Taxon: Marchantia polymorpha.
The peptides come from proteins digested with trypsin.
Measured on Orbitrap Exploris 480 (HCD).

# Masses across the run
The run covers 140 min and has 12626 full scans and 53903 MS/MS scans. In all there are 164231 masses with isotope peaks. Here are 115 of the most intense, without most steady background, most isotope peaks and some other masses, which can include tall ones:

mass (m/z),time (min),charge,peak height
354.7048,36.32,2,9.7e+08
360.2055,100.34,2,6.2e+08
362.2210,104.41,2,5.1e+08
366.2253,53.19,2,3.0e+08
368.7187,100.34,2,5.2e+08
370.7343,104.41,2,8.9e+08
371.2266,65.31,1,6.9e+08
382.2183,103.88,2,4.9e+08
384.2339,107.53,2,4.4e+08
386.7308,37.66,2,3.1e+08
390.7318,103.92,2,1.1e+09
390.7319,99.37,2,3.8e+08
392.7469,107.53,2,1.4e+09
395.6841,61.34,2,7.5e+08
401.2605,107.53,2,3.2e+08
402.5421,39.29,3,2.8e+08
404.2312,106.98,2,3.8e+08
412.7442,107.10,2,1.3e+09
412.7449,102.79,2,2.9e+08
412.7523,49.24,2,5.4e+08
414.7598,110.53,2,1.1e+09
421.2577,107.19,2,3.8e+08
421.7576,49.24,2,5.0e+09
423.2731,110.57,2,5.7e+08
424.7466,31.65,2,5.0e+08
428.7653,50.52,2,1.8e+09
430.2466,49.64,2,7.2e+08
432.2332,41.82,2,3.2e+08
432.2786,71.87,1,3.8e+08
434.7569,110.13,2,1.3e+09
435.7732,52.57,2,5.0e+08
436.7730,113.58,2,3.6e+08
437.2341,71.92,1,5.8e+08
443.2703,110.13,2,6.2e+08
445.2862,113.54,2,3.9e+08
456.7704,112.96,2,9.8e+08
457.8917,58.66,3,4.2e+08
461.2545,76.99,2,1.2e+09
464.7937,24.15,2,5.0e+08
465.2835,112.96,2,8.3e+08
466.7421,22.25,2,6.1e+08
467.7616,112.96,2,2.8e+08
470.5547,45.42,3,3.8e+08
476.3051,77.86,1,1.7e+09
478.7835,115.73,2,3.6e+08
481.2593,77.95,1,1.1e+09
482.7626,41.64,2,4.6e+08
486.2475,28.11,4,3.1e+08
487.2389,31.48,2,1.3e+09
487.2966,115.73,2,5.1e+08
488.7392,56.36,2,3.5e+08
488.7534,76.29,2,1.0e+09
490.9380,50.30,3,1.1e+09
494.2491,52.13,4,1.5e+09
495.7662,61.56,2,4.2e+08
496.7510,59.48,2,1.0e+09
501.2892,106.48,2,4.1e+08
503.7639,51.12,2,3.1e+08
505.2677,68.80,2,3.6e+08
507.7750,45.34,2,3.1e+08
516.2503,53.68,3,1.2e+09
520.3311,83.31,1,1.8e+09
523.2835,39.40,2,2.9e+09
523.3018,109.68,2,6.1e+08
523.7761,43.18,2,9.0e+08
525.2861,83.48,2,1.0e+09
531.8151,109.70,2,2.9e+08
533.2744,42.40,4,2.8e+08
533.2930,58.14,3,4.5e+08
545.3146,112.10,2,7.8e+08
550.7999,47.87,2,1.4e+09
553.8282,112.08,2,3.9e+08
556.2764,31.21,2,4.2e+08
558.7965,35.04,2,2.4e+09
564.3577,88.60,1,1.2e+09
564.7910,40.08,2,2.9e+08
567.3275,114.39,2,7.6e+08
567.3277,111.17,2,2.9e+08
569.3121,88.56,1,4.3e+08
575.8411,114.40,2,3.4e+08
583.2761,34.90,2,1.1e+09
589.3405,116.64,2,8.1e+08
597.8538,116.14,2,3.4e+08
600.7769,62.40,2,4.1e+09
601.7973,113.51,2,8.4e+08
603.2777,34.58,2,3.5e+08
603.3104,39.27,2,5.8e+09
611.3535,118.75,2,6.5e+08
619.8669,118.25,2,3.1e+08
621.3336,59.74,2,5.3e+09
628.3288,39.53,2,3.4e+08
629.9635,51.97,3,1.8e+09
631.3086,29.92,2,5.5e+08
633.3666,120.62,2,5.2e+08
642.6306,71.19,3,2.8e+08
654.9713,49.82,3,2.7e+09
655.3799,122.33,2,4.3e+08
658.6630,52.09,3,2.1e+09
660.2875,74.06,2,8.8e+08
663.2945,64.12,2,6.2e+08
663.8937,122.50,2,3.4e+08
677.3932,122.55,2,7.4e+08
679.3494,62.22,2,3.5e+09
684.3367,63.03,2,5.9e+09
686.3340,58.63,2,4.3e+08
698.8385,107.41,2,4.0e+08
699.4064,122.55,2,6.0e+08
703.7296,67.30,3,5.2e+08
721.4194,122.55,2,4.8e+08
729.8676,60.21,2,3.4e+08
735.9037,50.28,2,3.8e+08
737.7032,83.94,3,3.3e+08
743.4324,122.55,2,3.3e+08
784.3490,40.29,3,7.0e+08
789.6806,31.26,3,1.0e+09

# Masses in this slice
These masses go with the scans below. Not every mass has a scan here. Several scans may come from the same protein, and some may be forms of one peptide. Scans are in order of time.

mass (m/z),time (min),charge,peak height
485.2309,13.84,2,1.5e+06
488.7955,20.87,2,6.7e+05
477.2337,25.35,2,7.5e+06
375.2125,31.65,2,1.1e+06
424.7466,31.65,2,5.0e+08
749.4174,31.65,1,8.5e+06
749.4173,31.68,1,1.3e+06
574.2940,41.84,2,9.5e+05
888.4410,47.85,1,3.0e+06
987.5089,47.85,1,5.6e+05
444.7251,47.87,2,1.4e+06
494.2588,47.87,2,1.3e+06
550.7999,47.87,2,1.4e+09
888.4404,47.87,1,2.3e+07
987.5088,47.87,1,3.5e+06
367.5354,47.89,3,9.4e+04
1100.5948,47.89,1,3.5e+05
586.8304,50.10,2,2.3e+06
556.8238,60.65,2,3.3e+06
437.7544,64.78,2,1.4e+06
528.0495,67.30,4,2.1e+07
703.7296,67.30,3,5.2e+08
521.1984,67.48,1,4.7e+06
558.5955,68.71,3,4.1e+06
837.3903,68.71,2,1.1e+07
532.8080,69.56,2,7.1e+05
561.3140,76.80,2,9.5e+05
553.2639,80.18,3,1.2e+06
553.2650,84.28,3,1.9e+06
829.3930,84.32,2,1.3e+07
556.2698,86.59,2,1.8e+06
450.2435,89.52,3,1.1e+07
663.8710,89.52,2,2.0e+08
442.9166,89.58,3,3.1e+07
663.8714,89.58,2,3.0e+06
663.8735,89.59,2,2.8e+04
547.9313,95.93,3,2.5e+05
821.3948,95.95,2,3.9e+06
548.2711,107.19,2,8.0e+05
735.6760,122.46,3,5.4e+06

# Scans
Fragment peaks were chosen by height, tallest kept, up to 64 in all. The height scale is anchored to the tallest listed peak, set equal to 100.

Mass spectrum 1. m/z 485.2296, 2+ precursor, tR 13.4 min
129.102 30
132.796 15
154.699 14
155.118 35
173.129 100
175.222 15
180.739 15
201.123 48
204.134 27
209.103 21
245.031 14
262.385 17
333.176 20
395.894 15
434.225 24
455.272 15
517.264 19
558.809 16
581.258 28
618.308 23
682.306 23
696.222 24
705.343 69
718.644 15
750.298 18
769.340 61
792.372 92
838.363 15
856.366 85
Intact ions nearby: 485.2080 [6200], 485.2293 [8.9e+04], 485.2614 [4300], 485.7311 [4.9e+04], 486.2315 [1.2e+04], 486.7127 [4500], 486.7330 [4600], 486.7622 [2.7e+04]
Annotation:
129.102: y1-H2O
173.129: a2
201.123: b2
204.134: y2
209.103: y4-NH3++
333.176: y3
434.225: y4
517.264: y5-CH4SO
581.258: y5
618.308: y6-CH4SO
682.306: y6
705.343: y7-CH4SO
769.340: y7
792.372: y8-CH4SO
838.363: y8-H2O
856.366: y8
Potential peptides:
  LSSTM[Oxidation]TEGK, 99%
Source protein: Dihydrolipoamide acetyltransferase component of pyruvate dehydrogenase complex (AXG93_2190s1000, A0A176WGC8)

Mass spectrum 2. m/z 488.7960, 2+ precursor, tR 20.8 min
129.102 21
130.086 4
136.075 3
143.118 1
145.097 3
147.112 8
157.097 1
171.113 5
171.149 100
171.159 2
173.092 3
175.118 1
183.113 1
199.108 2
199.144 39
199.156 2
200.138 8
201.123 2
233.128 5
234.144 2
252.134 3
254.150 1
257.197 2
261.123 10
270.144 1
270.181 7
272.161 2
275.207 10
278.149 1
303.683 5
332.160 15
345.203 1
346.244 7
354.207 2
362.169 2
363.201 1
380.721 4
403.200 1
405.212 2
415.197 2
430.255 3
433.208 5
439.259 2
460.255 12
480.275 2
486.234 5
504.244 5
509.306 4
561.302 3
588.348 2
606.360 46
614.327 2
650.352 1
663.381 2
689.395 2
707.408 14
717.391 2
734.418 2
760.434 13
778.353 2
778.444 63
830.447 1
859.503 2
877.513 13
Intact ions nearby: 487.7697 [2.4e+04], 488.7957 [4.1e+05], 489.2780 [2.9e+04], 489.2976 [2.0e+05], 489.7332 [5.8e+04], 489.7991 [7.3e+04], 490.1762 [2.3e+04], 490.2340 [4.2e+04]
Annotation:
129.102: y1-H2O
130.086: y1-NH3
136.075: Imm-Y
143.118: internal VA-CO
145.097: internal AT-CO
147.112: y1
171.113: internal VA
171.149: a2
173.092: internal AT
199.108: internal TP
199.144: b2
200.138: internal AK
233.128: internal PY-CO
252.134: internal ATP-H2O
254.150: internal VAT-H2O
257.197: y2-H2O
261.123: internal PY
270.144: internal ATP
270.181: b3
272.161: internal VAT
275.207: y2
303.683: y5++
332.160: internal PYA
345.203: y6-H2O++
346.244: y3
354.207: y6++
362.169: internal TPY
363.201: internal YAK
380.721: y7-H2O++
430.255: y8-H2O++
433.208: internal ATPY
439.259: y8++
460.255: internal PYAK
509.306: y4
606.360: y5
689.395: y6-H2O
707.408: y6
760.434: y7-H2O
778.444: y7
859.503: y8-H2O
877.513: y8
Potential peptides:
  VVATPYAKK, 99%
Source protein: Dihydrolipoamide acetyltransferase component of pyruvate dehydrogenase complex (AXG93_2190s1000, A0A176WGC8)

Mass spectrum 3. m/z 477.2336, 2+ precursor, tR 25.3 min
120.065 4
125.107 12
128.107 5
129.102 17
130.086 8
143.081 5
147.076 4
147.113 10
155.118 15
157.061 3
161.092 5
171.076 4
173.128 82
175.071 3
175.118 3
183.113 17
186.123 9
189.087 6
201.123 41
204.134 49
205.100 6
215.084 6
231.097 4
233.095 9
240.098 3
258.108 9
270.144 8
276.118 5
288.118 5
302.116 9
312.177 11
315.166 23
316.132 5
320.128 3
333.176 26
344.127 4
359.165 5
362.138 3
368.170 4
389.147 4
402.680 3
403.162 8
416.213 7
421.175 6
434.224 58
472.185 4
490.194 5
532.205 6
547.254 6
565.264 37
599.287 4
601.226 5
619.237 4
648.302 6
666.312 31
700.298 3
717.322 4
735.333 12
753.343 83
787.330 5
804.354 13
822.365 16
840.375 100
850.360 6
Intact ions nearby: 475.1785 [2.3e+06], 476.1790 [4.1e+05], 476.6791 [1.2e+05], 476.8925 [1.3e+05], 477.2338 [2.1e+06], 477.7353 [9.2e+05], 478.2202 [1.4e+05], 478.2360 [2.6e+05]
Against scan 1, this peptide measures about 15.99 Da lighter. Shared peaks include scan 1's b2, y2, y3 and y4. Moved by the same mass: that scan's y5 to 565.264, y6 to 666.312, y7 to 753.343, y8 to 840.375.
Annotation:
129.102: y1-H2O
130.086: y1-NH3
147.076: internal SS-CO
147.113: y1
157.061: internal SS-H2O
161.092: internal ST-CO
171.076: internal ST-H2O
173.128: a2
175.071: internal SS
183.113: b2-H2O
186.123: y2-H2O
189.087: internal ST
201.123: b2
204.134: y2
205.100: internal TM-CO
215.084: internal TM-H2O
231.097: internal TE
233.095: internal TM
258.108: internal SST-H2O
270.144: b3-H2O
276.118: internal SST
288.118: internal TEG
302.116: internal STM-H2O
315.166: y3-H2O
320.128: internal STM
333.176: y3
344.127: internal MTE-H2O
362.138: internal MTE
368.170: y7-H2O++
416.213: y4-H2O
421.175: internal STMT
434.224: y4
547.254: y5-H2O
565.264: y5
648.302: y6-H2O
666.312: y6
735.333: y7-H2O
753.343: y7
822.365: y8-H2O
840.375: y8
Potential peptides:
  LSSTMTEGK, 99%
Source protein: Dihydrolipoamide acetyltransferase component of pyruvate dehydrogenase complex (AXG93_2190s1000, A0A176WGC8)

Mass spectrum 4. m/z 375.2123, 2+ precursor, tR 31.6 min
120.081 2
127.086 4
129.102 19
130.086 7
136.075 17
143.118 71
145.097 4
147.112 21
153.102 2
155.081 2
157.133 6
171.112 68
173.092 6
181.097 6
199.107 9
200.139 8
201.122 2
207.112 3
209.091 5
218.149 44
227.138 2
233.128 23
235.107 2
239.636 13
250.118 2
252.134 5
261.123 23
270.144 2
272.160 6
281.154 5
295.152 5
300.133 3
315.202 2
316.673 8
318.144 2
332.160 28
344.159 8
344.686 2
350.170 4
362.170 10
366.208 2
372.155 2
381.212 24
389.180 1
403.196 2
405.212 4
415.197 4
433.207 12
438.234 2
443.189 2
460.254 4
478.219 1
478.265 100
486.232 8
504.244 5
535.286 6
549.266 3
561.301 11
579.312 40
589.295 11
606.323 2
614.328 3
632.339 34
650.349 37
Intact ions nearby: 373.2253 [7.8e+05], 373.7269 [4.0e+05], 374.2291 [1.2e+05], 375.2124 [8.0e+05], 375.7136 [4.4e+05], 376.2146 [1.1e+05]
Annotation:
129.102: y1-H2O
130.086: y1-NH3
136.075: Imm-Y
143.118: a2
145.097: internal AT-CO
147.112: y1
153.102: b2-H2O
155.081: internal AT-H2O
171.112: b2
173.092: internal AT
181.097: internal TP-H2O
199.107: internal TP
200.139: y2-H2O
201.122: y2-NH3
207.112: internal YA-CO
218.149: y2
233.128: internal PY-CO
235.107: internal YA
239.636: y4++
252.134: internal ATP-H2O
261.123: internal PY
270.144: internal ATP
272.160: b3
281.154: y5-H2O++
316.673: y6-H2O++
332.160: internal PYA
344.159: internal TPY-H2O
362.170: internal TPY
366.208: prec-H2O++
381.212: y3
433.207: internal ATPY
460.254: y4-H2O
478.265: y4
561.301: y5-H2O
579.312: y5
632.339: y6-H2O
650.349: y6
Potential peptides:
  VATPYAK, 99%
Source protein: Dihydrolipoamide acetyltransferase component of pyruvate dehydrogenase complex (AXG93_2190s1000, A0A176WGC8)

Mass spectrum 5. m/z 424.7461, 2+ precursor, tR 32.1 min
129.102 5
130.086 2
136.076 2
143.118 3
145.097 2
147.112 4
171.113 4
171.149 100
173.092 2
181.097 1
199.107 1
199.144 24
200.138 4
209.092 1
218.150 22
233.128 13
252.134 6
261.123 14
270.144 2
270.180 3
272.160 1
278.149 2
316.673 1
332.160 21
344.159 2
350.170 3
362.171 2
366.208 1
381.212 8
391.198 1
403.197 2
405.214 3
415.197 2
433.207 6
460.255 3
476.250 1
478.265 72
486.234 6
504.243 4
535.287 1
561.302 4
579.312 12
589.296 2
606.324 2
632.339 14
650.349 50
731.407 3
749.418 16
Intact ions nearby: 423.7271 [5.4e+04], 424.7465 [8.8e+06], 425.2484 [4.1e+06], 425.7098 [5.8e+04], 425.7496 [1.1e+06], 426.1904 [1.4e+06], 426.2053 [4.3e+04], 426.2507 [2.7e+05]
Compared with scan 4, the neutral mass is about 99.07 Da heavier. The two peak together, so the shorter may have broken off the longer in the ion source. Recurring here: scan 4's y1, y2, y3, y4, y5 and y6. Moved by the same mass: that scan's b2 to 270.180 (b3 here).
Annotation:
129.102: y1-H2O
130.086: y1-NH3
136.076: Imm-Y
143.118: internal VA-CO
145.097: internal AT-CO
147.112: y1
171.113: internal VA
171.149: a2
173.092: internal AT
181.097: internal TP-H2O
199.107: internal TP
199.144: b2
200.138: y2-H2O
218.150: y2
233.128: internal PY-CO
252.134: internal ATP-H2O
261.123: internal PY
270.144: internal ATP
270.180: b3
272.160: internal VAT
316.673: y6-H2O++
332.160: internal PYA
344.159: internal TPY-H2O
362.171: internal TPY
366.208: y7-H2O++
381.212: y3
433.207: internal ATPY
460.255: y4-H2O
478.265: y4
561.302: y5-H2O
579.312: y5
632.339: y6-H2O
650.349: y6
731.407: y7-H2O
749.418: y7
Potential peptides:
  VVATPYAK, 99%
Source protein: Dihydrolipoamide acetyltransferase component of pyruvate dehydrogenase complex (AXG93_2190s1000, A0A176WGC8)

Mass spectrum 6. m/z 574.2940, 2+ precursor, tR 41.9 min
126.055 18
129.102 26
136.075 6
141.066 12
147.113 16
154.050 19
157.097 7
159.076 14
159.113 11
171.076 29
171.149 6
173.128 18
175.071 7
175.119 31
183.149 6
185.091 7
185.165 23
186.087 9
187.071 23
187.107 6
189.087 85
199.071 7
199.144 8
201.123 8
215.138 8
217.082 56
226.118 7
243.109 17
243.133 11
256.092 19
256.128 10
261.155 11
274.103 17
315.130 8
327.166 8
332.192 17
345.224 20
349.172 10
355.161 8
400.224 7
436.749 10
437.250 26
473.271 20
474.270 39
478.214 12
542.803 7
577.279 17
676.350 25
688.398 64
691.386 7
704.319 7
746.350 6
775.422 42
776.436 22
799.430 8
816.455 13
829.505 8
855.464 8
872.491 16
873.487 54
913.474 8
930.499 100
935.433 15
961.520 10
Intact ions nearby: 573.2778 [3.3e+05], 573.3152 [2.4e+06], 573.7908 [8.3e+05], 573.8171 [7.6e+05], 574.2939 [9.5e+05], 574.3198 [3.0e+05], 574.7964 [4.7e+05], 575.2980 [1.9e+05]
Annotation:
129.102: y1-H2O
147.113: y1
159.076: a2
187.071: b2
256.092: b3-H2O
274.103: b3
349.172: y3
355.161: b4-H2O
478.214: y4
577.279: y5
676.350: y6
775.422: y7
961.520: y9
Potential peptides:
  GESVVVVESDK, 99%
Source protein: Dihydrolipoamide acetyltransferase component of pyruvate dehydrogenase complex (AXG93_2190s1000, A0A176WGC8)

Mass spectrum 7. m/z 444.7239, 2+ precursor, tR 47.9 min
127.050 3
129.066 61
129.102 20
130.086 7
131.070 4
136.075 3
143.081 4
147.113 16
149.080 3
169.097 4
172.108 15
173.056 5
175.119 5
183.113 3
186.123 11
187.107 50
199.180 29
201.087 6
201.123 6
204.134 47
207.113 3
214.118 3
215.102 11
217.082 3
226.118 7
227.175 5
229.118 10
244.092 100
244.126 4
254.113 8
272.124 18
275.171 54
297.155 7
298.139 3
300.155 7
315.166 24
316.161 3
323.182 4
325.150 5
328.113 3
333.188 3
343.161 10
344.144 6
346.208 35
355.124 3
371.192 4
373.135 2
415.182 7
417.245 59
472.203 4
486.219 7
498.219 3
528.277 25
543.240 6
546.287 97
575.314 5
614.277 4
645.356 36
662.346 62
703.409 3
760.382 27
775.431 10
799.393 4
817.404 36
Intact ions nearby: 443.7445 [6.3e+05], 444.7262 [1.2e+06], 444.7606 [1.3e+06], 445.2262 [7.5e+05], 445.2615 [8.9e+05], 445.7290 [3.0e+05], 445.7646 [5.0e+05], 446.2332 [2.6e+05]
Annotation:
129.066: b2
129.102: y1-H2O
130.086: y1-NH3
143.081: internal AA
147.113: y1
173.056: internal GD
186.123: y2-H2O
187.107: y2-NH3
201.087: internal EA
201.123: internal VE-CO
204.134: y2
214.118: internal AAA
215.102: internal DV
229.118: internal VE
244.092: b3
272.124: internal GDV
275.171: y3
300.155: internal VEA
315.166: a4
323.182: y7++
325.150: b4-H2O
343.161: b4
344.144: internal DVE
346.208: y4
371.192: internal VEAA
415.182: internal DVEA
417.245: y5
472.203: b5
528.277: y6-H2O
543.240: b6
546.287: y6
614.277: b7
645.356: y7
760.382: y8
799.393: y9-H2O
817.404: y9
Potential peptides:
  AGDVEAAAGK, 99%
Source protein: Dihydrolipoamide acetyltransferase component of pyruvate dehydrogenase complex (AXG93_2190s1000, A0A176WGC8)

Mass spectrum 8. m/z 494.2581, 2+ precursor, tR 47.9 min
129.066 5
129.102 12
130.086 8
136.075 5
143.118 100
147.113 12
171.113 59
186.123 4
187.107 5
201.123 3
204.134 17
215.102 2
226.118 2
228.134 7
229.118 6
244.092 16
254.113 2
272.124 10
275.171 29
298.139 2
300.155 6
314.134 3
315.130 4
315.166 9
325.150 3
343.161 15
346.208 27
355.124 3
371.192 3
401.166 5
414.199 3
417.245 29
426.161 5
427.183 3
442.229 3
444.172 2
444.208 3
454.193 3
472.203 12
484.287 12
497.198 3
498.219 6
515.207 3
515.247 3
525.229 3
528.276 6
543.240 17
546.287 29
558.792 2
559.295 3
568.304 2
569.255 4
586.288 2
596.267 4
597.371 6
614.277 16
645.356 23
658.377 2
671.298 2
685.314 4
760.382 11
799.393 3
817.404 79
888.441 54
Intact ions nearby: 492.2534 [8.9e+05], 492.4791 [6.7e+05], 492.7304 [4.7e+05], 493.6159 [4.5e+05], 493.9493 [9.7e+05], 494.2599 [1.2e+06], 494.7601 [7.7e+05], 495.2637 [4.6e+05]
Against scan 7, the neutral mass is about 99.07 Da heavier. The two peak together, so the shorter may have broken off the longer in the ion source. The peaks in common include scan 7's y2, y3, y4, y5, y6, y7, y8 and y9. Shifted by that mass: that scan's b2 to 228.134 (b3 here), b3 to 343.161 (b4 here), b4 to 442.229 (b5 here).
Annotation:
129.066: internal AG
129.102: y1-H2O
130.086: y1-NH3
143.118: a2
147.113: y1
171.113: b2
186.123: y2-H2O
187.107: y2-NH3
201.123: internal VE-CO
204.134: y2
215.102: internal DV
228.134: b3
229.118: internal VE
244.092: internal AGD
272.124: internal GDV
275.171: y3
300.155: internal VEA
315.166: a4
325.150: b4-H2O
343.161: b4
346.208: y4
371.192: internal VEAA
401.166: internal GDVE
417.245: y5
442.229: b5
528.276: y6-H2O
546.287: y6
645.356: y7
760.382: y8
799.393: y9-H2O
817.404: y9
888.441: y10
Potential peptides:
  VAGDVEAAAGK, 99%
Source protein: Dihydrolipoamide acetyltransferase component of pyruvate dehydrogenase complex (AXG93_2190s1000, A0A176WGC8)

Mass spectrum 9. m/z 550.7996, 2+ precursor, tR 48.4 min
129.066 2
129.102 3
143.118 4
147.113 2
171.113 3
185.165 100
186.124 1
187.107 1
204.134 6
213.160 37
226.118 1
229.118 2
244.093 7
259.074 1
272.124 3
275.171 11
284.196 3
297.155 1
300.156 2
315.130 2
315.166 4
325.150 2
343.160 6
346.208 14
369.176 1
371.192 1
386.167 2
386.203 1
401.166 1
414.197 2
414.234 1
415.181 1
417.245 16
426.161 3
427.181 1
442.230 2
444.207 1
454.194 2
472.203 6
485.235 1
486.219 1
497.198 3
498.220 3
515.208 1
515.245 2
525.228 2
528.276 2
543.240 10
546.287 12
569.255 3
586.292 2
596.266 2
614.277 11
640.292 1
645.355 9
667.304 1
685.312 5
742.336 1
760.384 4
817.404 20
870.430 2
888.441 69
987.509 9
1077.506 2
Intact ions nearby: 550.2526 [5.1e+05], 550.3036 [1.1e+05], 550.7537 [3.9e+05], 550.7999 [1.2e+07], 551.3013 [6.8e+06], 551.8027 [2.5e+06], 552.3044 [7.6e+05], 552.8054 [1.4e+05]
Against scan 8, the neutral mass is about 113.08 Da heavier. The two peak together, so the shorter may have broken off the longer in the ion source. Recurring here: scan 8's y3, y4, y5, y6, y7, y8, y9 and y10. Moved by the same mass: that scan's b2 to 284.196 (b3 here).
Annotation:
129.066: internal AG
129.102: y1-H2O
143.118: internal VA-CO
147.113: y1
171.113: internal VA
185.165: a2
186.124: y2-H2O
187.107: y2-NH3
204.134: y2
213.160: b2
229.118: internal VE
244.093: internal AGD
272.124: internal GDV
275.171: y3
284.196: b3
300.156: internal VEA
343.160: internal VAGD
346.208: y4
371.192: internal VEAA
401.166: internal GDVE
415.181: internal DVEA
417.245: y5
528.276: y6-H2O
546.287: y6
645.355: y7
760.384: y8
817.404: y9
870.430: y10-H2O
888.441: y10
987.509: y11
Potential peptides:
  IVAGDVEAAAGK, 99%
Source protein: Dihydrolipoamide acetyltransferase component of pyruvate dehydrogenase complex (AXG93_2190s1000, A0A176WGC8)

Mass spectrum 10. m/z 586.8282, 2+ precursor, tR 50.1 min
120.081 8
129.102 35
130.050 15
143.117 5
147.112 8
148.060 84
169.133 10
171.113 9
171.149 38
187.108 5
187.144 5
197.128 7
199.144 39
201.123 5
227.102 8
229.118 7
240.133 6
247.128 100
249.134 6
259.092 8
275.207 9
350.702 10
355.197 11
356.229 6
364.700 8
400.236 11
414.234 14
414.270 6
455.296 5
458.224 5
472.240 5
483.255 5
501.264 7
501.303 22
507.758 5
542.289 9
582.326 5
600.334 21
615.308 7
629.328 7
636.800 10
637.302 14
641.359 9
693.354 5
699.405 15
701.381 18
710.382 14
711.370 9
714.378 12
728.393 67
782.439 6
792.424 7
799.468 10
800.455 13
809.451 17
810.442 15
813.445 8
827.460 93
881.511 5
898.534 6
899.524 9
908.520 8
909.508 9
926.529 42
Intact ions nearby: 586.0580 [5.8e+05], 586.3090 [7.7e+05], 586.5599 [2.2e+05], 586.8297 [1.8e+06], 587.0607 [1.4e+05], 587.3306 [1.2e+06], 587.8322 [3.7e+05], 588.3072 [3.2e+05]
Annotation:
130.050: y1-H2O
148.060: y1
171.149: internal VV-CO
187.108: internal SV
199.144: internal VV
229.118: y2-H2O
247.128: y2
356.229: b3
364.700: b7++
414.234: b8++
542.289: b5
629.328: b6
710.382: b7-H2O
711.370: b7-NH3
728.393: b7
799.468: a8
809.451: b8-H2O
810.442: b8-NH3
827.460: b8
898.534: a9
908.520: b9-H2O
909.508: b9-NH3
926.529: b9
Potential peptides:
  LNKGESVVVVE, 99%
Source protein: Dihydrolipoamide acetyltransferase component of pyruvate dehydrogenase complex (AXG93_2190s1000, A0A176WGC8)

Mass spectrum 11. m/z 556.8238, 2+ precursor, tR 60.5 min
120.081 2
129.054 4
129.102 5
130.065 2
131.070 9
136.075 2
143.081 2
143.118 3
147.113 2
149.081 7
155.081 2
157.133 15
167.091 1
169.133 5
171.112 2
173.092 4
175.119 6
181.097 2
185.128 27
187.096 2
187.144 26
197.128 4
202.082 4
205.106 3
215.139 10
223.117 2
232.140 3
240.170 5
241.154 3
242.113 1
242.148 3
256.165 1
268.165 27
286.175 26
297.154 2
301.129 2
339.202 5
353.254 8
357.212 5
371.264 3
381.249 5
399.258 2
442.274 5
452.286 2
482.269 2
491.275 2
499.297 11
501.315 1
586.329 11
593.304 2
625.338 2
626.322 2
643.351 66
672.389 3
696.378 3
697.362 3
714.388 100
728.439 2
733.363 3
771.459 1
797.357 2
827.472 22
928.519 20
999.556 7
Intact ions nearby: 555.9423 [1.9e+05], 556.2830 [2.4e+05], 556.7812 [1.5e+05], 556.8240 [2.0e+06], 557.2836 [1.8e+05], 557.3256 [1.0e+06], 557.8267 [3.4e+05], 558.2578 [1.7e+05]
Annotation:
143.118: internal LG-CO
155.081: internal GP
157.133: a2
171.112: internal LG
173.092: internal AT
175.119: y1
185.128: b2
187.144: internal TI-CO
197.128: internal TI-H2O
202.082: internal GSG
215.139: internal TI
232.140: y2
242.113: internal SGP
242.148: internal IAG
268.165: b3-H2O
286.175: b3
357.212: internal ATIA
371.264: a4
381.249: b4-H2O
399.258: b4
442.274: y4
452.286: b5-H2O
482.269: y5-NH3
491.275: y11-H2O++
499.297: y5
586.329: y6
625.338: y7-H2O
626.322: y7-NH3
643.351: y7
696.378: y8-H2O
697.362: y8-NH3
714.388: y8
827.472: y9
928.519: y10
999.556: y11
Potential peptides:
  LATIAGSGPLGR, 99%
Source protein: Dihydrolipoamide acetyltransferase component of pyruvate dehydrogenase complex (AXG93_2190s1000, A0A176WGC8)

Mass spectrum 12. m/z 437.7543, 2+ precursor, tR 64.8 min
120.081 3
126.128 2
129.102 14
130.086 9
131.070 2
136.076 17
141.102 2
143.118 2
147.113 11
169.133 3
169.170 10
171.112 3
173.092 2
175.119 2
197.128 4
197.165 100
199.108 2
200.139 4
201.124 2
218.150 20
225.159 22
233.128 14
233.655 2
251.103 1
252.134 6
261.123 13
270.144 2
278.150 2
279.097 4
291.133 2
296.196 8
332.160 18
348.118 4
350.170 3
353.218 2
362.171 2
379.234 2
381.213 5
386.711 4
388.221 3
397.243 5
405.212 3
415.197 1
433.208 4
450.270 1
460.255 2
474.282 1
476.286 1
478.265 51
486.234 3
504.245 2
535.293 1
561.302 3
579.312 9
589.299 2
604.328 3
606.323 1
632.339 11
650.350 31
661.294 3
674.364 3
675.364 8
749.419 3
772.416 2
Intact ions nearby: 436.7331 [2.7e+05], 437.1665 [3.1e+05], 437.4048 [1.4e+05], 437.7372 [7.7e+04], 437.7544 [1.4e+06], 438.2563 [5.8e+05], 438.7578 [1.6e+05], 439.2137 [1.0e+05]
Against scan 5, this peptide measures about 26.02 Da heavier. The peaks in common include scan 5's y1, y2, y3, y4, y5, y6 and y7. Moved by the same mass: scan 5's b2 to 225.159, b3 to 296.196.
Annotation:
129.102: y1-H2O
130.086: y1-NH3
136.076: Imm-Y
143.118: internal VA-CO
147.113: y1
171.112: internal VA
173.092: internal AT
197.165: a2
199.108: internal TP
200.139: y2-H2O
201.124: y2-NH3
218.150: y2
225.159: b2
233.128: internal PY-CO
252.134: internal ATP-H2O
261.123: internal PY
270.144: internal ATP
296.196: b3
332.160: internal PYA
362.171: internal TPY
379.234: b4-H2O
381.213: y3
397.243: b4
433.208: internal ATPY
460.255: y4-H2O
476.286: b5-H2O
478.265: y4
561.302: y5-H2O
579.312: y5
632.339: y6-H2O
650.350: y6
749.419: y7
Potential peptides:
  [Delta:H(2)C(2)]-VVATPYAK, 90%
Source protein: Dihydrolipoamide acetyltransferase component of pyruvate dehydrogenase complex (AXG93_2190s1000, A0A176WGC8)

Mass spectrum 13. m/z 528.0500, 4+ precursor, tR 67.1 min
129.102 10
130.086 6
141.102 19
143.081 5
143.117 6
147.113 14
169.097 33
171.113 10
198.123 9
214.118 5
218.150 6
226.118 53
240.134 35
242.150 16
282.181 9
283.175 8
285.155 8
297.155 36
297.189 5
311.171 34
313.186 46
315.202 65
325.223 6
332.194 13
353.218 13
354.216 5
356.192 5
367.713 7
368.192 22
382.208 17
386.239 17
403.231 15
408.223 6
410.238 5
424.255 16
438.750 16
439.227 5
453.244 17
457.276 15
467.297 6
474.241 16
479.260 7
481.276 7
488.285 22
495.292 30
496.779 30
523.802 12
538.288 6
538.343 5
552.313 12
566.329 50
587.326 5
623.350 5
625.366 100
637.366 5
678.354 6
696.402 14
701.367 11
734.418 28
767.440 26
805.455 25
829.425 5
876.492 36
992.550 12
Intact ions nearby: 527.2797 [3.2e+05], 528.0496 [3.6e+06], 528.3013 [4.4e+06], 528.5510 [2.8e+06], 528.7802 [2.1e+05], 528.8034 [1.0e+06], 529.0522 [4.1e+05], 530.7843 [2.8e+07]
Annotation:
129.102: y1-H2O
130.086: y1-NH3
141.102: a2
143.081: internal AA
143.117: internal AV-CO
147.113: y1
169.097: b2
171.113: internal AV
198.123: internal PQ-CO
214.118: internal AAA
218.150: y2
226.118: internal PQ
240.134: b3
242.150: internal AAV
282.181: internal PAI
297.155: internal APQ
311.171: internal AAAP
313.186: y7++
315.202: y3
325.223: a4
353.218: b4
368.192: internal AAPQ
386.239: y4
408.223: internal PAAAP
410.238: internal PAAAV
424.255: b5
457.276: y5
467.297: a6
479.260: internal PAAAPA
481.276: internal PAAAVA
495.292: b6
496.779: y11++
566.329: b7
625.366: y7
696.402: y8
734.418: b9
767.440: y9
805.455: b10
876.492: b11
992.550: y11
Potential peptides:
  APAIAAAPAAAVAAPQAAPAAAPAK, 98%
Source protein: Dihydrolipoamide acetyltransferase component of pyruvate dehydrogenase complex (AXG93_2190s1000, A0A176WGC8)

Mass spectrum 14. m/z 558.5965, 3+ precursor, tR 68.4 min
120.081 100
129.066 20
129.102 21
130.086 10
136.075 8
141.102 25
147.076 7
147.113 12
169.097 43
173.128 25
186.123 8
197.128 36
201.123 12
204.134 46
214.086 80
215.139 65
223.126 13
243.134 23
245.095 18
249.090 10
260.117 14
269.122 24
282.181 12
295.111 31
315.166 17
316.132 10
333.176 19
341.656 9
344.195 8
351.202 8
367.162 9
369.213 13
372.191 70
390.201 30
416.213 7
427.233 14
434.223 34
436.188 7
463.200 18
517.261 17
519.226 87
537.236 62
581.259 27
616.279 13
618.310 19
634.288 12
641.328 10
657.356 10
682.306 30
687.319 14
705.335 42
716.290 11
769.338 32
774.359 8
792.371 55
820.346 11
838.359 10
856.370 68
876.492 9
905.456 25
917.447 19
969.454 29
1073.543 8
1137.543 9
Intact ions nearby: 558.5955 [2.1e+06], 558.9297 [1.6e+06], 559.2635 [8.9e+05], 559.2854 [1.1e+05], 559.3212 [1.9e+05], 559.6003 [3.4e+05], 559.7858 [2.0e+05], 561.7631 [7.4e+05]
Relative to scan 1, this peptide measures about 704.32 Da heavier. The peaks in common include scan 1's y2, y3, y4, y5, y6, y7 and y8.
Annotation:
120.081: Imm-F
129.102: y1-H2O
130.086: y1-NH3
141.102: internal PA-CO
147.113: y1
169.097: internal PA
173.128: internal LS-CO
186.123: y2-H2O
201.123: internal LS
204.134: y2
215.139: a2
243.134: b2
245.095: internal M[Oxidation]P
249.090: internal TM[Oxidation]
282.181: internal PAL
295.111: internal FM[Oxidation]
315.166: y3-H2O
316.132: internal M[Oxidation]PA
333.176: y3
341.656: y6++
369.213: internal PALS
372.191: b3-H2O
390.201: b3
416.213: y4-H2O
434.223: y4
463.200: internal FM[Oxidation]PA
517.261: y5-CH4SO
519.226: b4-H2O
537.236: b4
581.259: y5
616.279: b5-H2O
618.310: y6-CH4SO
634.288: b5
641.328: b6-CH4SO
682.306: y6
687.319: b6-H2O
705.335: y7-CH4SO
769.338: y7
792.371: y8-CH4SO
838.359: y8-H2O
856.370: y8
905.456: y9-CH4SO
969.454: y9
1073.543: y11-CH4SO
1137.543: y11
Potential peptides:
  EIFM[Oxidation]PALSSTM[Oxidation]TEGK, 99%
Source protein: Dihydrolipoamide acetyltransferase component of pyruvate dehydrogenase complex (AXG93_2190s1000, A0A176WGC8)

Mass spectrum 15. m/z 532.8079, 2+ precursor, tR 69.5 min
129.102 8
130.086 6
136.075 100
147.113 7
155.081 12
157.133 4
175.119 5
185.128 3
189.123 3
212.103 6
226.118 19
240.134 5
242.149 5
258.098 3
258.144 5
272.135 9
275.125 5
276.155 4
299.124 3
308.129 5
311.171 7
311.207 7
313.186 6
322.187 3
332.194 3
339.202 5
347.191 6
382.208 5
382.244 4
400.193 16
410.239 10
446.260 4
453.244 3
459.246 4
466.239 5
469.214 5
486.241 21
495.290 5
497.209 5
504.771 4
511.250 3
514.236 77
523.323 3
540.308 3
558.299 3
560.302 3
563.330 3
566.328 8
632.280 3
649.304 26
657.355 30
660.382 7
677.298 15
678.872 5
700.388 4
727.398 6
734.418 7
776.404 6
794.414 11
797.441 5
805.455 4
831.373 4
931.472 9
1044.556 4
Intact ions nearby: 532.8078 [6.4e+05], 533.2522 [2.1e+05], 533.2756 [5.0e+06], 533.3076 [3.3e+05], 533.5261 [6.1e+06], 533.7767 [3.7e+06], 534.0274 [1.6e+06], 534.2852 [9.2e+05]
Against scan 13, the neutral mass is about 1044.57 Da lighter. The peaks in common include that scan's b3, b6, b7, b9 and b10.
Annotation:
189.123: y2
240.134: b3
242.149: y3-H2O
313.186: y4-H2O
495.290: b6
566.328: b7
734.418: b9
805.455: b10
Potential peptides:
  APAIAAAPAAAVA, 85%
  something else, 15%
Source protein: Dihydrolipoamide acetyltransferase component of pyruvate dehydrogenase complex (AXG93_2190s1000, A0A176WGC8)

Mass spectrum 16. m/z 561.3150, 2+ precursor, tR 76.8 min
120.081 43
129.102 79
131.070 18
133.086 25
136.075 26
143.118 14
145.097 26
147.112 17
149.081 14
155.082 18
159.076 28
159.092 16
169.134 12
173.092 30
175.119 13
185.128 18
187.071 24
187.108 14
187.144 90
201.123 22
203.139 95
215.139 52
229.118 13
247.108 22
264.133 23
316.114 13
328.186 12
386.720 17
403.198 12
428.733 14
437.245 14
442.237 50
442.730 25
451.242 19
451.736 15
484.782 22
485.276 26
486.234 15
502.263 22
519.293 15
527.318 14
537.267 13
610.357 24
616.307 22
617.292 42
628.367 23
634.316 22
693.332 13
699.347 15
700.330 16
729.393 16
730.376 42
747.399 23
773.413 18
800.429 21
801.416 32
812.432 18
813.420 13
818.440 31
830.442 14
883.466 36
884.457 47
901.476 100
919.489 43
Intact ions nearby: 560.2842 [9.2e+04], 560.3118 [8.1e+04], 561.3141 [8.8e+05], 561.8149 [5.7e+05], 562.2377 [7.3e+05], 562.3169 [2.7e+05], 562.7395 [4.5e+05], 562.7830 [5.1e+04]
Annotation:
136.075: Imm-Y
185.128: y2-H2O
203.139: y2
264.133: a2
328.186: internal VDL
403.198: b3-NH3
451.242: b8-H2O++
451.736: b8-NH3++
502.263: b4-NH3
519.293: b4
616.307: b5-H2O
617.292: b5-NH3
634.316: b5
729.393: b6-H2O
730.376: b6-NH3
747.399: b6
800.429: b7-H2O
801.416: b7-NH3
818.440: b7
901.476: b8-H2O
919.489: b8
Potential peptides:
  QYKVDLATIA, 99%
Source protein: Dihydrolipoamide acetyltransferase component of pyruvate dehydrogenase complex (AXG93_2190s1000, A0A176WGC8)

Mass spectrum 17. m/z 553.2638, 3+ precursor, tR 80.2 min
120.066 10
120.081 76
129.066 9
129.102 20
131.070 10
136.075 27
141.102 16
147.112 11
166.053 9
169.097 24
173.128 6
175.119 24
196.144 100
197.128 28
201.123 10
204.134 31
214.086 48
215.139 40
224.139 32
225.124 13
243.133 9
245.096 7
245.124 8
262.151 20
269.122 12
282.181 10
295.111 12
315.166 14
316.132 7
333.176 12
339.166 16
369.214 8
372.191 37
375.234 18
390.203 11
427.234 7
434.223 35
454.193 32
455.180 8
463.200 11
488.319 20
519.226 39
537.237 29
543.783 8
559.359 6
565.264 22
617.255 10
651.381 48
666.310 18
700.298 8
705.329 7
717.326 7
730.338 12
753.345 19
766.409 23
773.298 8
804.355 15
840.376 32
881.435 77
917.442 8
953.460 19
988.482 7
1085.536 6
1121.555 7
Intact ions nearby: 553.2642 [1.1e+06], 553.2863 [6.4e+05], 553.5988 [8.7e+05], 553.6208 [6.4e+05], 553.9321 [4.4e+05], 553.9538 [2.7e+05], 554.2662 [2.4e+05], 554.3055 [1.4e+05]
Relative to scan 14, the neutral mass is about 16.00 Da lighter. The peaks in common include scan 14's b2, b3, b4, y1, y2, y3 and y4. Moved by the same mass: that scan's y5 to 565.264, y6 to 666.310, y7 to 753.345, y8 to 840.376, y9 to 953.460.
Annotation:
120.081: Imm-F
129.102: y1-H2O
147.112: y1
204.134: y2
215.139: a2
225.124: b2-H2O
243.133: b2
282.181: internal PAL
315.166: y3-H2O
316.132: internal M[Oxidation]PA
333.176: y3
369.214: internal PALS
372.191: b3-H2O
390.203: b3
434.223: y4
463.200: internal FM[Oxidation]PA
519.226: b4-H2O
537.237: b4
565.264: y5
666.310: y6
705.329: b6
753.345: y7
840.376: y8
953.460: y9
1121.555: y11
Potential peptides:
  EIFM[Oxidation]PALSSTMTEGK, 99%
Source protein: Dihydrolipoamide acetyltransferase component of pyruvate dehydrogenase complex (AXG93_2190s1000, A0A176WGC8)

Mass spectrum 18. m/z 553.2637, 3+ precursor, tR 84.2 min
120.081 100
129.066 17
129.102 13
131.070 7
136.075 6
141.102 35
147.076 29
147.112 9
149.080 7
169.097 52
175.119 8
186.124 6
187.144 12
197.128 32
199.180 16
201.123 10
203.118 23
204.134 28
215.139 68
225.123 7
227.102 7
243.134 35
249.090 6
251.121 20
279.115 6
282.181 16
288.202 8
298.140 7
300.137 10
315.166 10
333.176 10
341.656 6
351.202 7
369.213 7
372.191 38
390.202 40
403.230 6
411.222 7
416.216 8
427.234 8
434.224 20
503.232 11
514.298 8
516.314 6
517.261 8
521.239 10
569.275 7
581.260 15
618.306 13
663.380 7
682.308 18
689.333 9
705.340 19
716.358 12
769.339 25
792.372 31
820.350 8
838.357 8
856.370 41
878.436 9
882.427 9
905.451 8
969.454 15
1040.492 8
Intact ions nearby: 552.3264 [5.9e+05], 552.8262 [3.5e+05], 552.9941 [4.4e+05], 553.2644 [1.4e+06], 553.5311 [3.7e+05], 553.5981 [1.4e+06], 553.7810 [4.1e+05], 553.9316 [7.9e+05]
Same precursor as scan 17, but 4 min later. A modification may sit on another residue here, which would move the fragments between the two sites. Recurring here: scan 17's b2, b3, y1, y2, y3 and y4.
Annotation:
120.081: Imm-F
129.102: y1-H2O
141.102: internal PA-CO
147.112: y1
169.097: internal PA
186.124: y2-H2O
201.123: internal LS
204.134: y2
215.139: a2
225.123: b2-H2O
243.134: b2
249.090: internal TM[Oxidation]
251.121: internal FM-CO
279.115: internal FM
282.181: internal PAL
300.137: internal MPA
315.166: y3-H2O
333.176: y3
341.656: y6++
369.213: internal PALS
372.191: b3-H2O
390.202: b3
416.216: y4-H2O
434.224: y4
503.232: b4-H2O
517.261: y5-CH4SO
521.239: b4
569.275: y11++
581.260: y5
618.306: y6-CH4SO
682.308: y6
689.333: b6
705.340: y7-CH4SO
769.339: y7
792.372: y8-CH4SO
838.357: y8-H2O
856.370: y8
905.451: y9-CH4SO
969.454: y9
1040.492: y10
Potential peptides:
  EIFMPALSSTM[Oxidation]TEGK, 99%
Source protein: Dihydrolipoamide acetyltransferase component of pyruvate dehydrogenase complex (AXG93_2190s1000, A0A176WGC8)
Likely co-fragmented peptide: LGEHNIDVLEGNEQFINAAK, 4+, precursor 553.53. Ions: y4 403.230, y5 516.314, y6 663.380, b8 878.436

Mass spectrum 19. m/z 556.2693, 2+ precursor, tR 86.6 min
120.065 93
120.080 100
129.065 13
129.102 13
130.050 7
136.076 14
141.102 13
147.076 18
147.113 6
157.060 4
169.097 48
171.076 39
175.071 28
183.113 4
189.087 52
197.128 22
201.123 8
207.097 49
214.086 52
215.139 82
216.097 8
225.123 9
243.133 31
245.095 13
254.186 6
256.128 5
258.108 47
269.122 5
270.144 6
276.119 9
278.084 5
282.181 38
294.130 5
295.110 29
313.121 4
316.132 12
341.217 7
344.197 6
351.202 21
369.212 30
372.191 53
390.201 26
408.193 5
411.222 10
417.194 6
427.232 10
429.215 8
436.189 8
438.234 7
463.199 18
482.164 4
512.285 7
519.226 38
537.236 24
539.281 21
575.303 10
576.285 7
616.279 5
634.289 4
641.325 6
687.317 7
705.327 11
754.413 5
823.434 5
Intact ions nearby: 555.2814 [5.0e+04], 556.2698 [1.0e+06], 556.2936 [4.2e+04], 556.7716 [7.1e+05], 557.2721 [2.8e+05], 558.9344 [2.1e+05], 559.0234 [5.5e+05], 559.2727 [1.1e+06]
Against scan 17, the neutral mass is about 546.25 Da lighter. Shared peaks include that scan's b2, b3, b4 and b6. Shifted by that mass: that scan's y6 to 120.065 (y1 here), y7 to 207.097 (y2 here), y8 to 294.130 (y3 here), y11 to 575.303 (y6 here).
Annotation:
120.065: y1
120.080: Imm-F
141.102: internal PA-CO
147.076: internal SS-CO
157.060: internal SS-H2O
169.097: internal PA
175.071: internal SS
183.113: internal LS-H2O
189.087: y2-H2O
201.123: internal LS
207.097: y2
215.139: a2
225.123: b2-H2O
243.133: b2
245.095: internal M[Oxidation]P
276.119: y3-H2O
282.181: internal PAL
294.130: y3
295.110: internal FM[Oxidation]
316.132: internal M[Oxidation]PA
369.212: internal PALS
372.191: b3-H2O
390.201: b3
408.193: internal IFM[Oxidation]
429.215: internal M[Oxidation]PAL
463.199: internal FM[Oxidation]PA
519.226: b4-H2O
537.236: b4
575.303: y6
616.279: b5-H2O
634.289: b5
641.325: b6-CH4SO
687.317: b6-H2O
705.327: b6
754.413: b7-CH4SO
Potential peptides:
  EIFM[Oxidation]PALSST, 99%
Source protein: Dihydrolipoamide acetyltransferase component of pyruvate dehydrogenase complex (AXG93_2190s1000, A0A176WGC8)

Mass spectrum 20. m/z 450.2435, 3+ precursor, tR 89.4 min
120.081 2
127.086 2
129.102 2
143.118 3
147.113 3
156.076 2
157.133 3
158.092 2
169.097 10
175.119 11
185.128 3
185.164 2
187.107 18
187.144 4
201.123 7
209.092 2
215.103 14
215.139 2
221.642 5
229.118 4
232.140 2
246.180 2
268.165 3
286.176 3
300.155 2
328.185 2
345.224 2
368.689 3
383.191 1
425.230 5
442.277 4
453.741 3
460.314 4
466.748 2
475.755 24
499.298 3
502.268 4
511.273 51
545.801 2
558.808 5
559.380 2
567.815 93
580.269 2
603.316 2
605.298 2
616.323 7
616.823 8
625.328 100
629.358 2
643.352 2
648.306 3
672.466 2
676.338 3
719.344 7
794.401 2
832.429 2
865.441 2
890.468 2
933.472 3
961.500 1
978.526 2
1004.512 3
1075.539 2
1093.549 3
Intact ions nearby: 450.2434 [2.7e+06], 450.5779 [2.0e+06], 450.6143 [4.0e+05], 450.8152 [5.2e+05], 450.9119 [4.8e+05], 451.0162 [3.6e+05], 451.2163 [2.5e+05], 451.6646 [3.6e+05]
Annotation: no assignments
Potential peptides: no peptide assigned

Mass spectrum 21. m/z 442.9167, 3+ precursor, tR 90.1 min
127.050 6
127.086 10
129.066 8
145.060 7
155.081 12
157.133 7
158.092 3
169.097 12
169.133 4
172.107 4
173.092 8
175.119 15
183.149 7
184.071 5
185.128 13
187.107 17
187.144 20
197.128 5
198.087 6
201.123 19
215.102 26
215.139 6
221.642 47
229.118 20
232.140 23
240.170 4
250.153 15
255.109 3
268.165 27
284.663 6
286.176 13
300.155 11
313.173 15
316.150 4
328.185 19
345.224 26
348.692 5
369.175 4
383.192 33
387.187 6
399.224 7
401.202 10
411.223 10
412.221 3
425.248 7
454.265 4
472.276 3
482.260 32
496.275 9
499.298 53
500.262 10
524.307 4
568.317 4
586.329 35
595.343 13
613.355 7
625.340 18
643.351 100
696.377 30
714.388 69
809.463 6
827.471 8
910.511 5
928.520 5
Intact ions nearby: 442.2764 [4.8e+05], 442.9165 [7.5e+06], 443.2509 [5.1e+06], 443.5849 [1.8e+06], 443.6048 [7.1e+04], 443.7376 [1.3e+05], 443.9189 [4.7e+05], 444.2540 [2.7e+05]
Relative to scan 11, the neutral mass is about 214.10 Da heavier. The peaks in common include scan 11's y1, y2, y5, y6, y7, y8, y9 and y10. Moved by the same mass: that scan's b2 to 399.224 (b4 here), b4 to 613.355 (b6 here).
Annotation:
127.050: internal GS-H2O
127.086: internal GP-CO
129.066: internal AG
145.060: internal GS
155.081: internal GP
157.133: internal LA-CO
158.092: y1-NH3
173.092: internal AT
175.119: y1
185.128: internal LA
187.107: a2
187.144: internal TI-CO
197.128: internal TI-H2O
201.123: internal DL-CO
215.102: b2
215.139: internal TI
221.642: y4++
229.118: internal DL
232.140: y2
250.153: y5++
268.165: internal GPL
284.663: y6-H2O++
286.176: internal LAT
300.155: internal DLA
313.173: y7-H2O++
328.185: b3
345.224: y3
348.692: y8-H2O++
399.224: b4
401.202: internal DLAT
425.248: y4-NH3
482.260: b5-H2O
499.298: y5
568.317: y6-H2O
586.329: y6
595.343: b6-H2O
613.355: b6
625.340: y7-H2O
643.351: y7
696.377: y8-H2O
714.388: y8
809.463: y9-H2O
827.471: y9
910.511: y10-H2O
928.520: y10
Potential peptides:
  VDLATIAGSGPLGR, 99%
Source protein: Dihydrolipoamide acetyltransferase component of pyruvate dehydrogenase complex (AXG93_2190s1000, A0A176WGC8)

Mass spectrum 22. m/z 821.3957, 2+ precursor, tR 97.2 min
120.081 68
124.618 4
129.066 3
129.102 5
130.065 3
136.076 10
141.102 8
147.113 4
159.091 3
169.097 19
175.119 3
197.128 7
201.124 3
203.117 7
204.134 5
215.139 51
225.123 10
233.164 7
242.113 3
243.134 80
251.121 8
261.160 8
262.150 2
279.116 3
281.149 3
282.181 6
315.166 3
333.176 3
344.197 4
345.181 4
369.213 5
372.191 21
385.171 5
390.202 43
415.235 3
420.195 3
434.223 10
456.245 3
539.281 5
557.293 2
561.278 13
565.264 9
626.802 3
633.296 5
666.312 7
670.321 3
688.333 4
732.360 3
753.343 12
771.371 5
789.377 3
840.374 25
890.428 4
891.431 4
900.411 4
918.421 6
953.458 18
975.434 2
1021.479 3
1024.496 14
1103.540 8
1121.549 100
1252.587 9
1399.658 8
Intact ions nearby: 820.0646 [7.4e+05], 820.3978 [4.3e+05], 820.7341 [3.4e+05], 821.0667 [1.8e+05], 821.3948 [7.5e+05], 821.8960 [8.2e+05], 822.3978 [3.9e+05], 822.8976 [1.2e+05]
Against scan 18, the neutral mass is about 15.99 Da lighter. Shared peaks include scan 18's b2, b3, y1, y2, y3 and y4. Moved by the same mass: that scan's y5 to 565.264, y6 to 666.312, y7 to 753.343, y8 to 840.374, y9 to 953.458.
Annotation:
120.081: Imm-F
129.102: y1-H2O
141.102: internal PA-CO
147.113: y1
169.097: internal PA
201.124: internal LS
204.134: y2
215.139: a2
225.123: b2-H2O
233.164: internal IF-CO
243.134: b2
251.121: internal FM-CO
261.160: internal IF
279.116: internal FM
282.181: internal PAL
315.166: y3-H2O
333.176: y3
369.213: internal PALS
372.191: b3-H2O
390.202: b3
434.223: y4
456.245: internal PALSS
557.293: internal PALSST
561.278: y11++
565.264: y5
626.802: y12++
666.312: y6
753.343: y7
840.374: y8
953.458: y9
1024.496: y10
1103.540: y11-H2O
1121.549: y11
1252.587: y12
1399.658: y13
Potential peptides:
  EIFMPALSSTMTEGK, 99%
Source protein: Dihydrolipoamide acetyltransferase component of pyruvate dehydrogenase complex (AXG93_2190s1000, A0A176WGC8)

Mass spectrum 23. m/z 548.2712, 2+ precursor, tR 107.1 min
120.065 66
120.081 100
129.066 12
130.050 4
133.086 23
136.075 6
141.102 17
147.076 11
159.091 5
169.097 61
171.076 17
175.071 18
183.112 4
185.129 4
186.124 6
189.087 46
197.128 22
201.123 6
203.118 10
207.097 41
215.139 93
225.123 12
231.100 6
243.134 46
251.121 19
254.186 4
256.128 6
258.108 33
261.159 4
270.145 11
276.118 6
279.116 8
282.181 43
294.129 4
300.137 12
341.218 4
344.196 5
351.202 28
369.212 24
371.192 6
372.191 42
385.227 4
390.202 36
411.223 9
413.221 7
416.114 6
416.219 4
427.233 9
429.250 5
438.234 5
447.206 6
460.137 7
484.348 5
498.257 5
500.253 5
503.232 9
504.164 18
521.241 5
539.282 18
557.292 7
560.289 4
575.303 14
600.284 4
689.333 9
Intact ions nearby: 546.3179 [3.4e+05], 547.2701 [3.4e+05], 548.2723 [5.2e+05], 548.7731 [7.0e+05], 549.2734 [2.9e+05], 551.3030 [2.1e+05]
Compared with scan 19, the neutral mass is about 16.00 Da lighter. Recurring here: that scan's b2, b3, y1, y2, y3 and y6. Shifted by that mass: that scan's b4 to 521.241, b6 to 689.333.
Annotation:
120.065: y1
120.081: Imm-F
141.102: internal PA-CO
147.076: internal SS-CO
169.097: internal PA
175.071: internal SS
183.112: internal LS-H2O
185.129: internal AL
189.087: y2-H2O
201.123: internal LS
207.097: y2
215.139: a2
225.123: b2-H2O
243.134: b2
251.121: internal FM-CO
261.159: internal IF
276.118: y3-H2O
279.116: internal FM
282.181: internal PAL
294.129: y3
300.137: internal MPA
369.212: internal PALS
372.191: b3-H2O
390.202: b3
413.221: internal MPAL
447.206: internal FMPA
503.232: b4-H2O
521.241: b4
557.292: y6-H2O
575.303: y6
600.284: b5-H2O
689.333: b6
Potential peptides:
  EIFMPALSST, 99%
Source protein: Dihydrolipoamide acetyltransferase component of pyruvate dehydrogenase complex (AXG93_2190s1000, A0A176WGC8)

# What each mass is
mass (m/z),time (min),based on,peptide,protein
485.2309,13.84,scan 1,LSSTM[Oxidation]TEGK,Dihydrolipoamide acetyltransferase component of pyruvate dehydrogenase complex (A0A176WGC8)
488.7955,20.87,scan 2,VVATPYAKK,Dihydrolipoamide acetyltransferase component of pyruvate dehydrogenase complex (A0A176WGC8)
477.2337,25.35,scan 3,LSSTMTEGK,Dihydrolipoamide acetyltransferase component of pyruvate dehydrogenase complex (A0A176WGC8)
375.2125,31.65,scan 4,VATPYAK,Dihydrolipoamide acetyltransferase component of pyruvate dehydrogenase complex (A0A176WGC8)
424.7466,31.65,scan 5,VVATPYAK,Dihydrolipoamide acetyltransferase component of pyruvate dehydrogenase complex (A0A176WGC8)
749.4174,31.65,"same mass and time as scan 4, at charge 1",VATPYAK,Dihydrolipoamide acetyltransferase component of pyruvate dehydrogenase complex (A0A176WGC8)
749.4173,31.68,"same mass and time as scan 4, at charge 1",VATPYAK,Dihydrolipoamide acetyltransferase component of pyruvate dehydrogenase complex (A0A176WGC8)
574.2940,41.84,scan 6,GESVVVVESDK,Dihydrolipoamide acetyltransferase component of pyruvate dehydrogenase complex (A0A176WGC8)
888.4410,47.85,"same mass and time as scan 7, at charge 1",AGDVEAAAGK,Dihydrolipoamide acetyltransferase component of pyruvate dehydrogenase complex (A0A176WGC8)
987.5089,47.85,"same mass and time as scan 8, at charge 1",VAGDVEAAAGK,Dihydrolipoamide acetyltransferase component of pyruvate dehydrogenase complex (A0A176WGC8)
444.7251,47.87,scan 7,AGDVEAAAGK,Dihydrolipoamide acetyltransferase component of pyruvate dehydrogenase complex (A0A176WGC8)
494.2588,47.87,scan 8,VAGDVEAAAGK,Dihydrolipoamide acetyltransferase component of pyruvate dehydrogenase complex (A0A176WGC8)
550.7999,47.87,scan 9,IVAGDVEAAAGK,Dihydrolipoamide acetyltransferase component of pyruvate dehydrogenase complex (A0A176WGC8)
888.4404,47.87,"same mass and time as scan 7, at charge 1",AGDVEAAAGK,Dihydrolipoamide acetyltransferase component of pyruvate dehydrogenase complex (A0A176WGC8)
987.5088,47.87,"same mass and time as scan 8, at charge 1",VAGDVEAAAGK,Dihydrolipoamide acetyltransferase component of pyruvate dehydrogenase complex (A0A176WGC8)
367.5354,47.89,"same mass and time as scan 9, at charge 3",IVAGDVEAAAGK,Dihydrolipoamide acetyltransferase component of pyruvate dehydrogenase complex (A0A176WGC8)
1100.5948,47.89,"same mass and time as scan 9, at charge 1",IVAGDVEAAAGK,Dihydrolipoamide acetyltransferase component of pyruvate dehydrogenase complex (A0A176WGC8)
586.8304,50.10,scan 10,LNKGESVVVVE,Dihydrolipoamide acetyltransferase component of pyruvate dehydrogenase complex (A0A176WGC8)
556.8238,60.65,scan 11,LATIAGSGPLGR,Dihydrolipoamide acetyltransferase component of pyruvate dehydrogenase complex (A0A176WGC8)
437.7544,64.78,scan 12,[Delta:H(2)C(2)]-VVATPYAK,Dihydrolipoamide acetyltransferase component of pyruvate dehydrogenase complex (A0A176WGC8)
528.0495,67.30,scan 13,APAIAAAPAAAVAAPQAAPAAAPAK,Dihydrolipoamide acetyltransferase component of pyruvate dehydrogenase complex (A0A176WGC8)
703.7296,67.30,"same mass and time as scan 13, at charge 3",APAIAAAPAAAVAAPQAAPAAAPAK,Dihydrolipoamide acetyltransferase component of pyruvate dehydrogenase complex (A0A176WGC8)
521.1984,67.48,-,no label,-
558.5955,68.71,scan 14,EIFM[Oxidation]PALSSTM[Oxidation]TEGK,Dihydrolipoamide acetyltransferase component of pyruvate dehydrogenase complex (A0A176WGC8)
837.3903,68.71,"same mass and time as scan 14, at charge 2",EIFM[Oxidation]PALSSTM[Oxidation]TEGK,Dihydrolipoamide acetyltransferase component of pyruvate dehydrogenase complex (A0A176WGC8)
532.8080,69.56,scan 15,APAIAAAPAAAVA,Dihydrolipoamide acetyltransferase component of pyruvate dehydrogenase complex (A0A176WGC8)
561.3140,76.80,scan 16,QYKVDLATIA,Dihydrolipoamide acetyltransferase component of pyruvate dehydrogenase complex (A0A176WGC8)
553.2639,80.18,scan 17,EIFM[Oxidation]PALSSTMTEGK,Dihydrolipoamide acetyltransferase component of pyruvate dehydrogenase complex (A0A176WGC8)
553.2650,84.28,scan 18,EIFMPALSSTM[Oxidation]TEGK,Dihydrolipoamide acetyltransferase component of pyruvate dehydrogenase complex (A0A176WGC8)
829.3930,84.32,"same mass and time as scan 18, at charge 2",EIFMPALSSTM[Oxidation]TEGK,Dihydrolipoamide acetyltransferase component of pyruvate dehydrogenase complex (A0A176WGC8)
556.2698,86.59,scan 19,EIFM[Oxidation]PALSST,Dihydrolipoamide acetyltransferase component of pyruvate dehydrogenase complex (A0A176WGC8)
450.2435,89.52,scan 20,no label,-
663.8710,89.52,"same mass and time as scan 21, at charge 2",VDLATIAGSGPLGR,Dihydrolipoamide acetyltransferase component of pyruvate dehydrogenase complex (A0A176WGC8)
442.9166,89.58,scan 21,VDLATIAGSGPLGR,Dihydrolipoamide acetyltransferase component of pyruvate dehydrogenase complex (A0A176WGC8)
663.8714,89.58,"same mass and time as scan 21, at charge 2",VDLATIAGSGPLGR,Dihydrolipoamide acetyltransferase component of pyruvate dehydrogenase complex (A0A176WGC8)
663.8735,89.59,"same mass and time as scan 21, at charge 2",VDLATIAGSGPLGR,Dihydrolipoamide acetyltransferase component of pyruvate dehydrogenase complex (A0A176WGC8)
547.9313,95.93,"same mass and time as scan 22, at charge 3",EIFMPALSSTMTEGK,Dihydrolipoamide acetyltransferase component of pyruvate dehydrogenase complex (A0A176WGC8)
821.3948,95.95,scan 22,EIFMPALSSTMTEGK,Dihydrolipoamide acetyltransferase component of pyruvate dehydrogenase complex (A0A176WGC8)
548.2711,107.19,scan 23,EIFMPALSST,Dihydrolipoamide acetyltransferase component of pyruvate dehydrogenase complex (A0A176WGC8)
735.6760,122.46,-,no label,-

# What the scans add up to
- Scans 1, 2, 3, 4, 5, 6, 7, 8, 9, 10, 11, 12, 13, 14, 15, 16, 17, 18, 19, 21, 22 and 23: 16 peptides of Dihydrolipoamide acetyltransferase component of pyruvate dehydrogenase complex (AXG93_2190s1000, A0A176WGC8). These scans cover residues 69-83, 95-108, 214-222 and 226-279 of its 514 residues.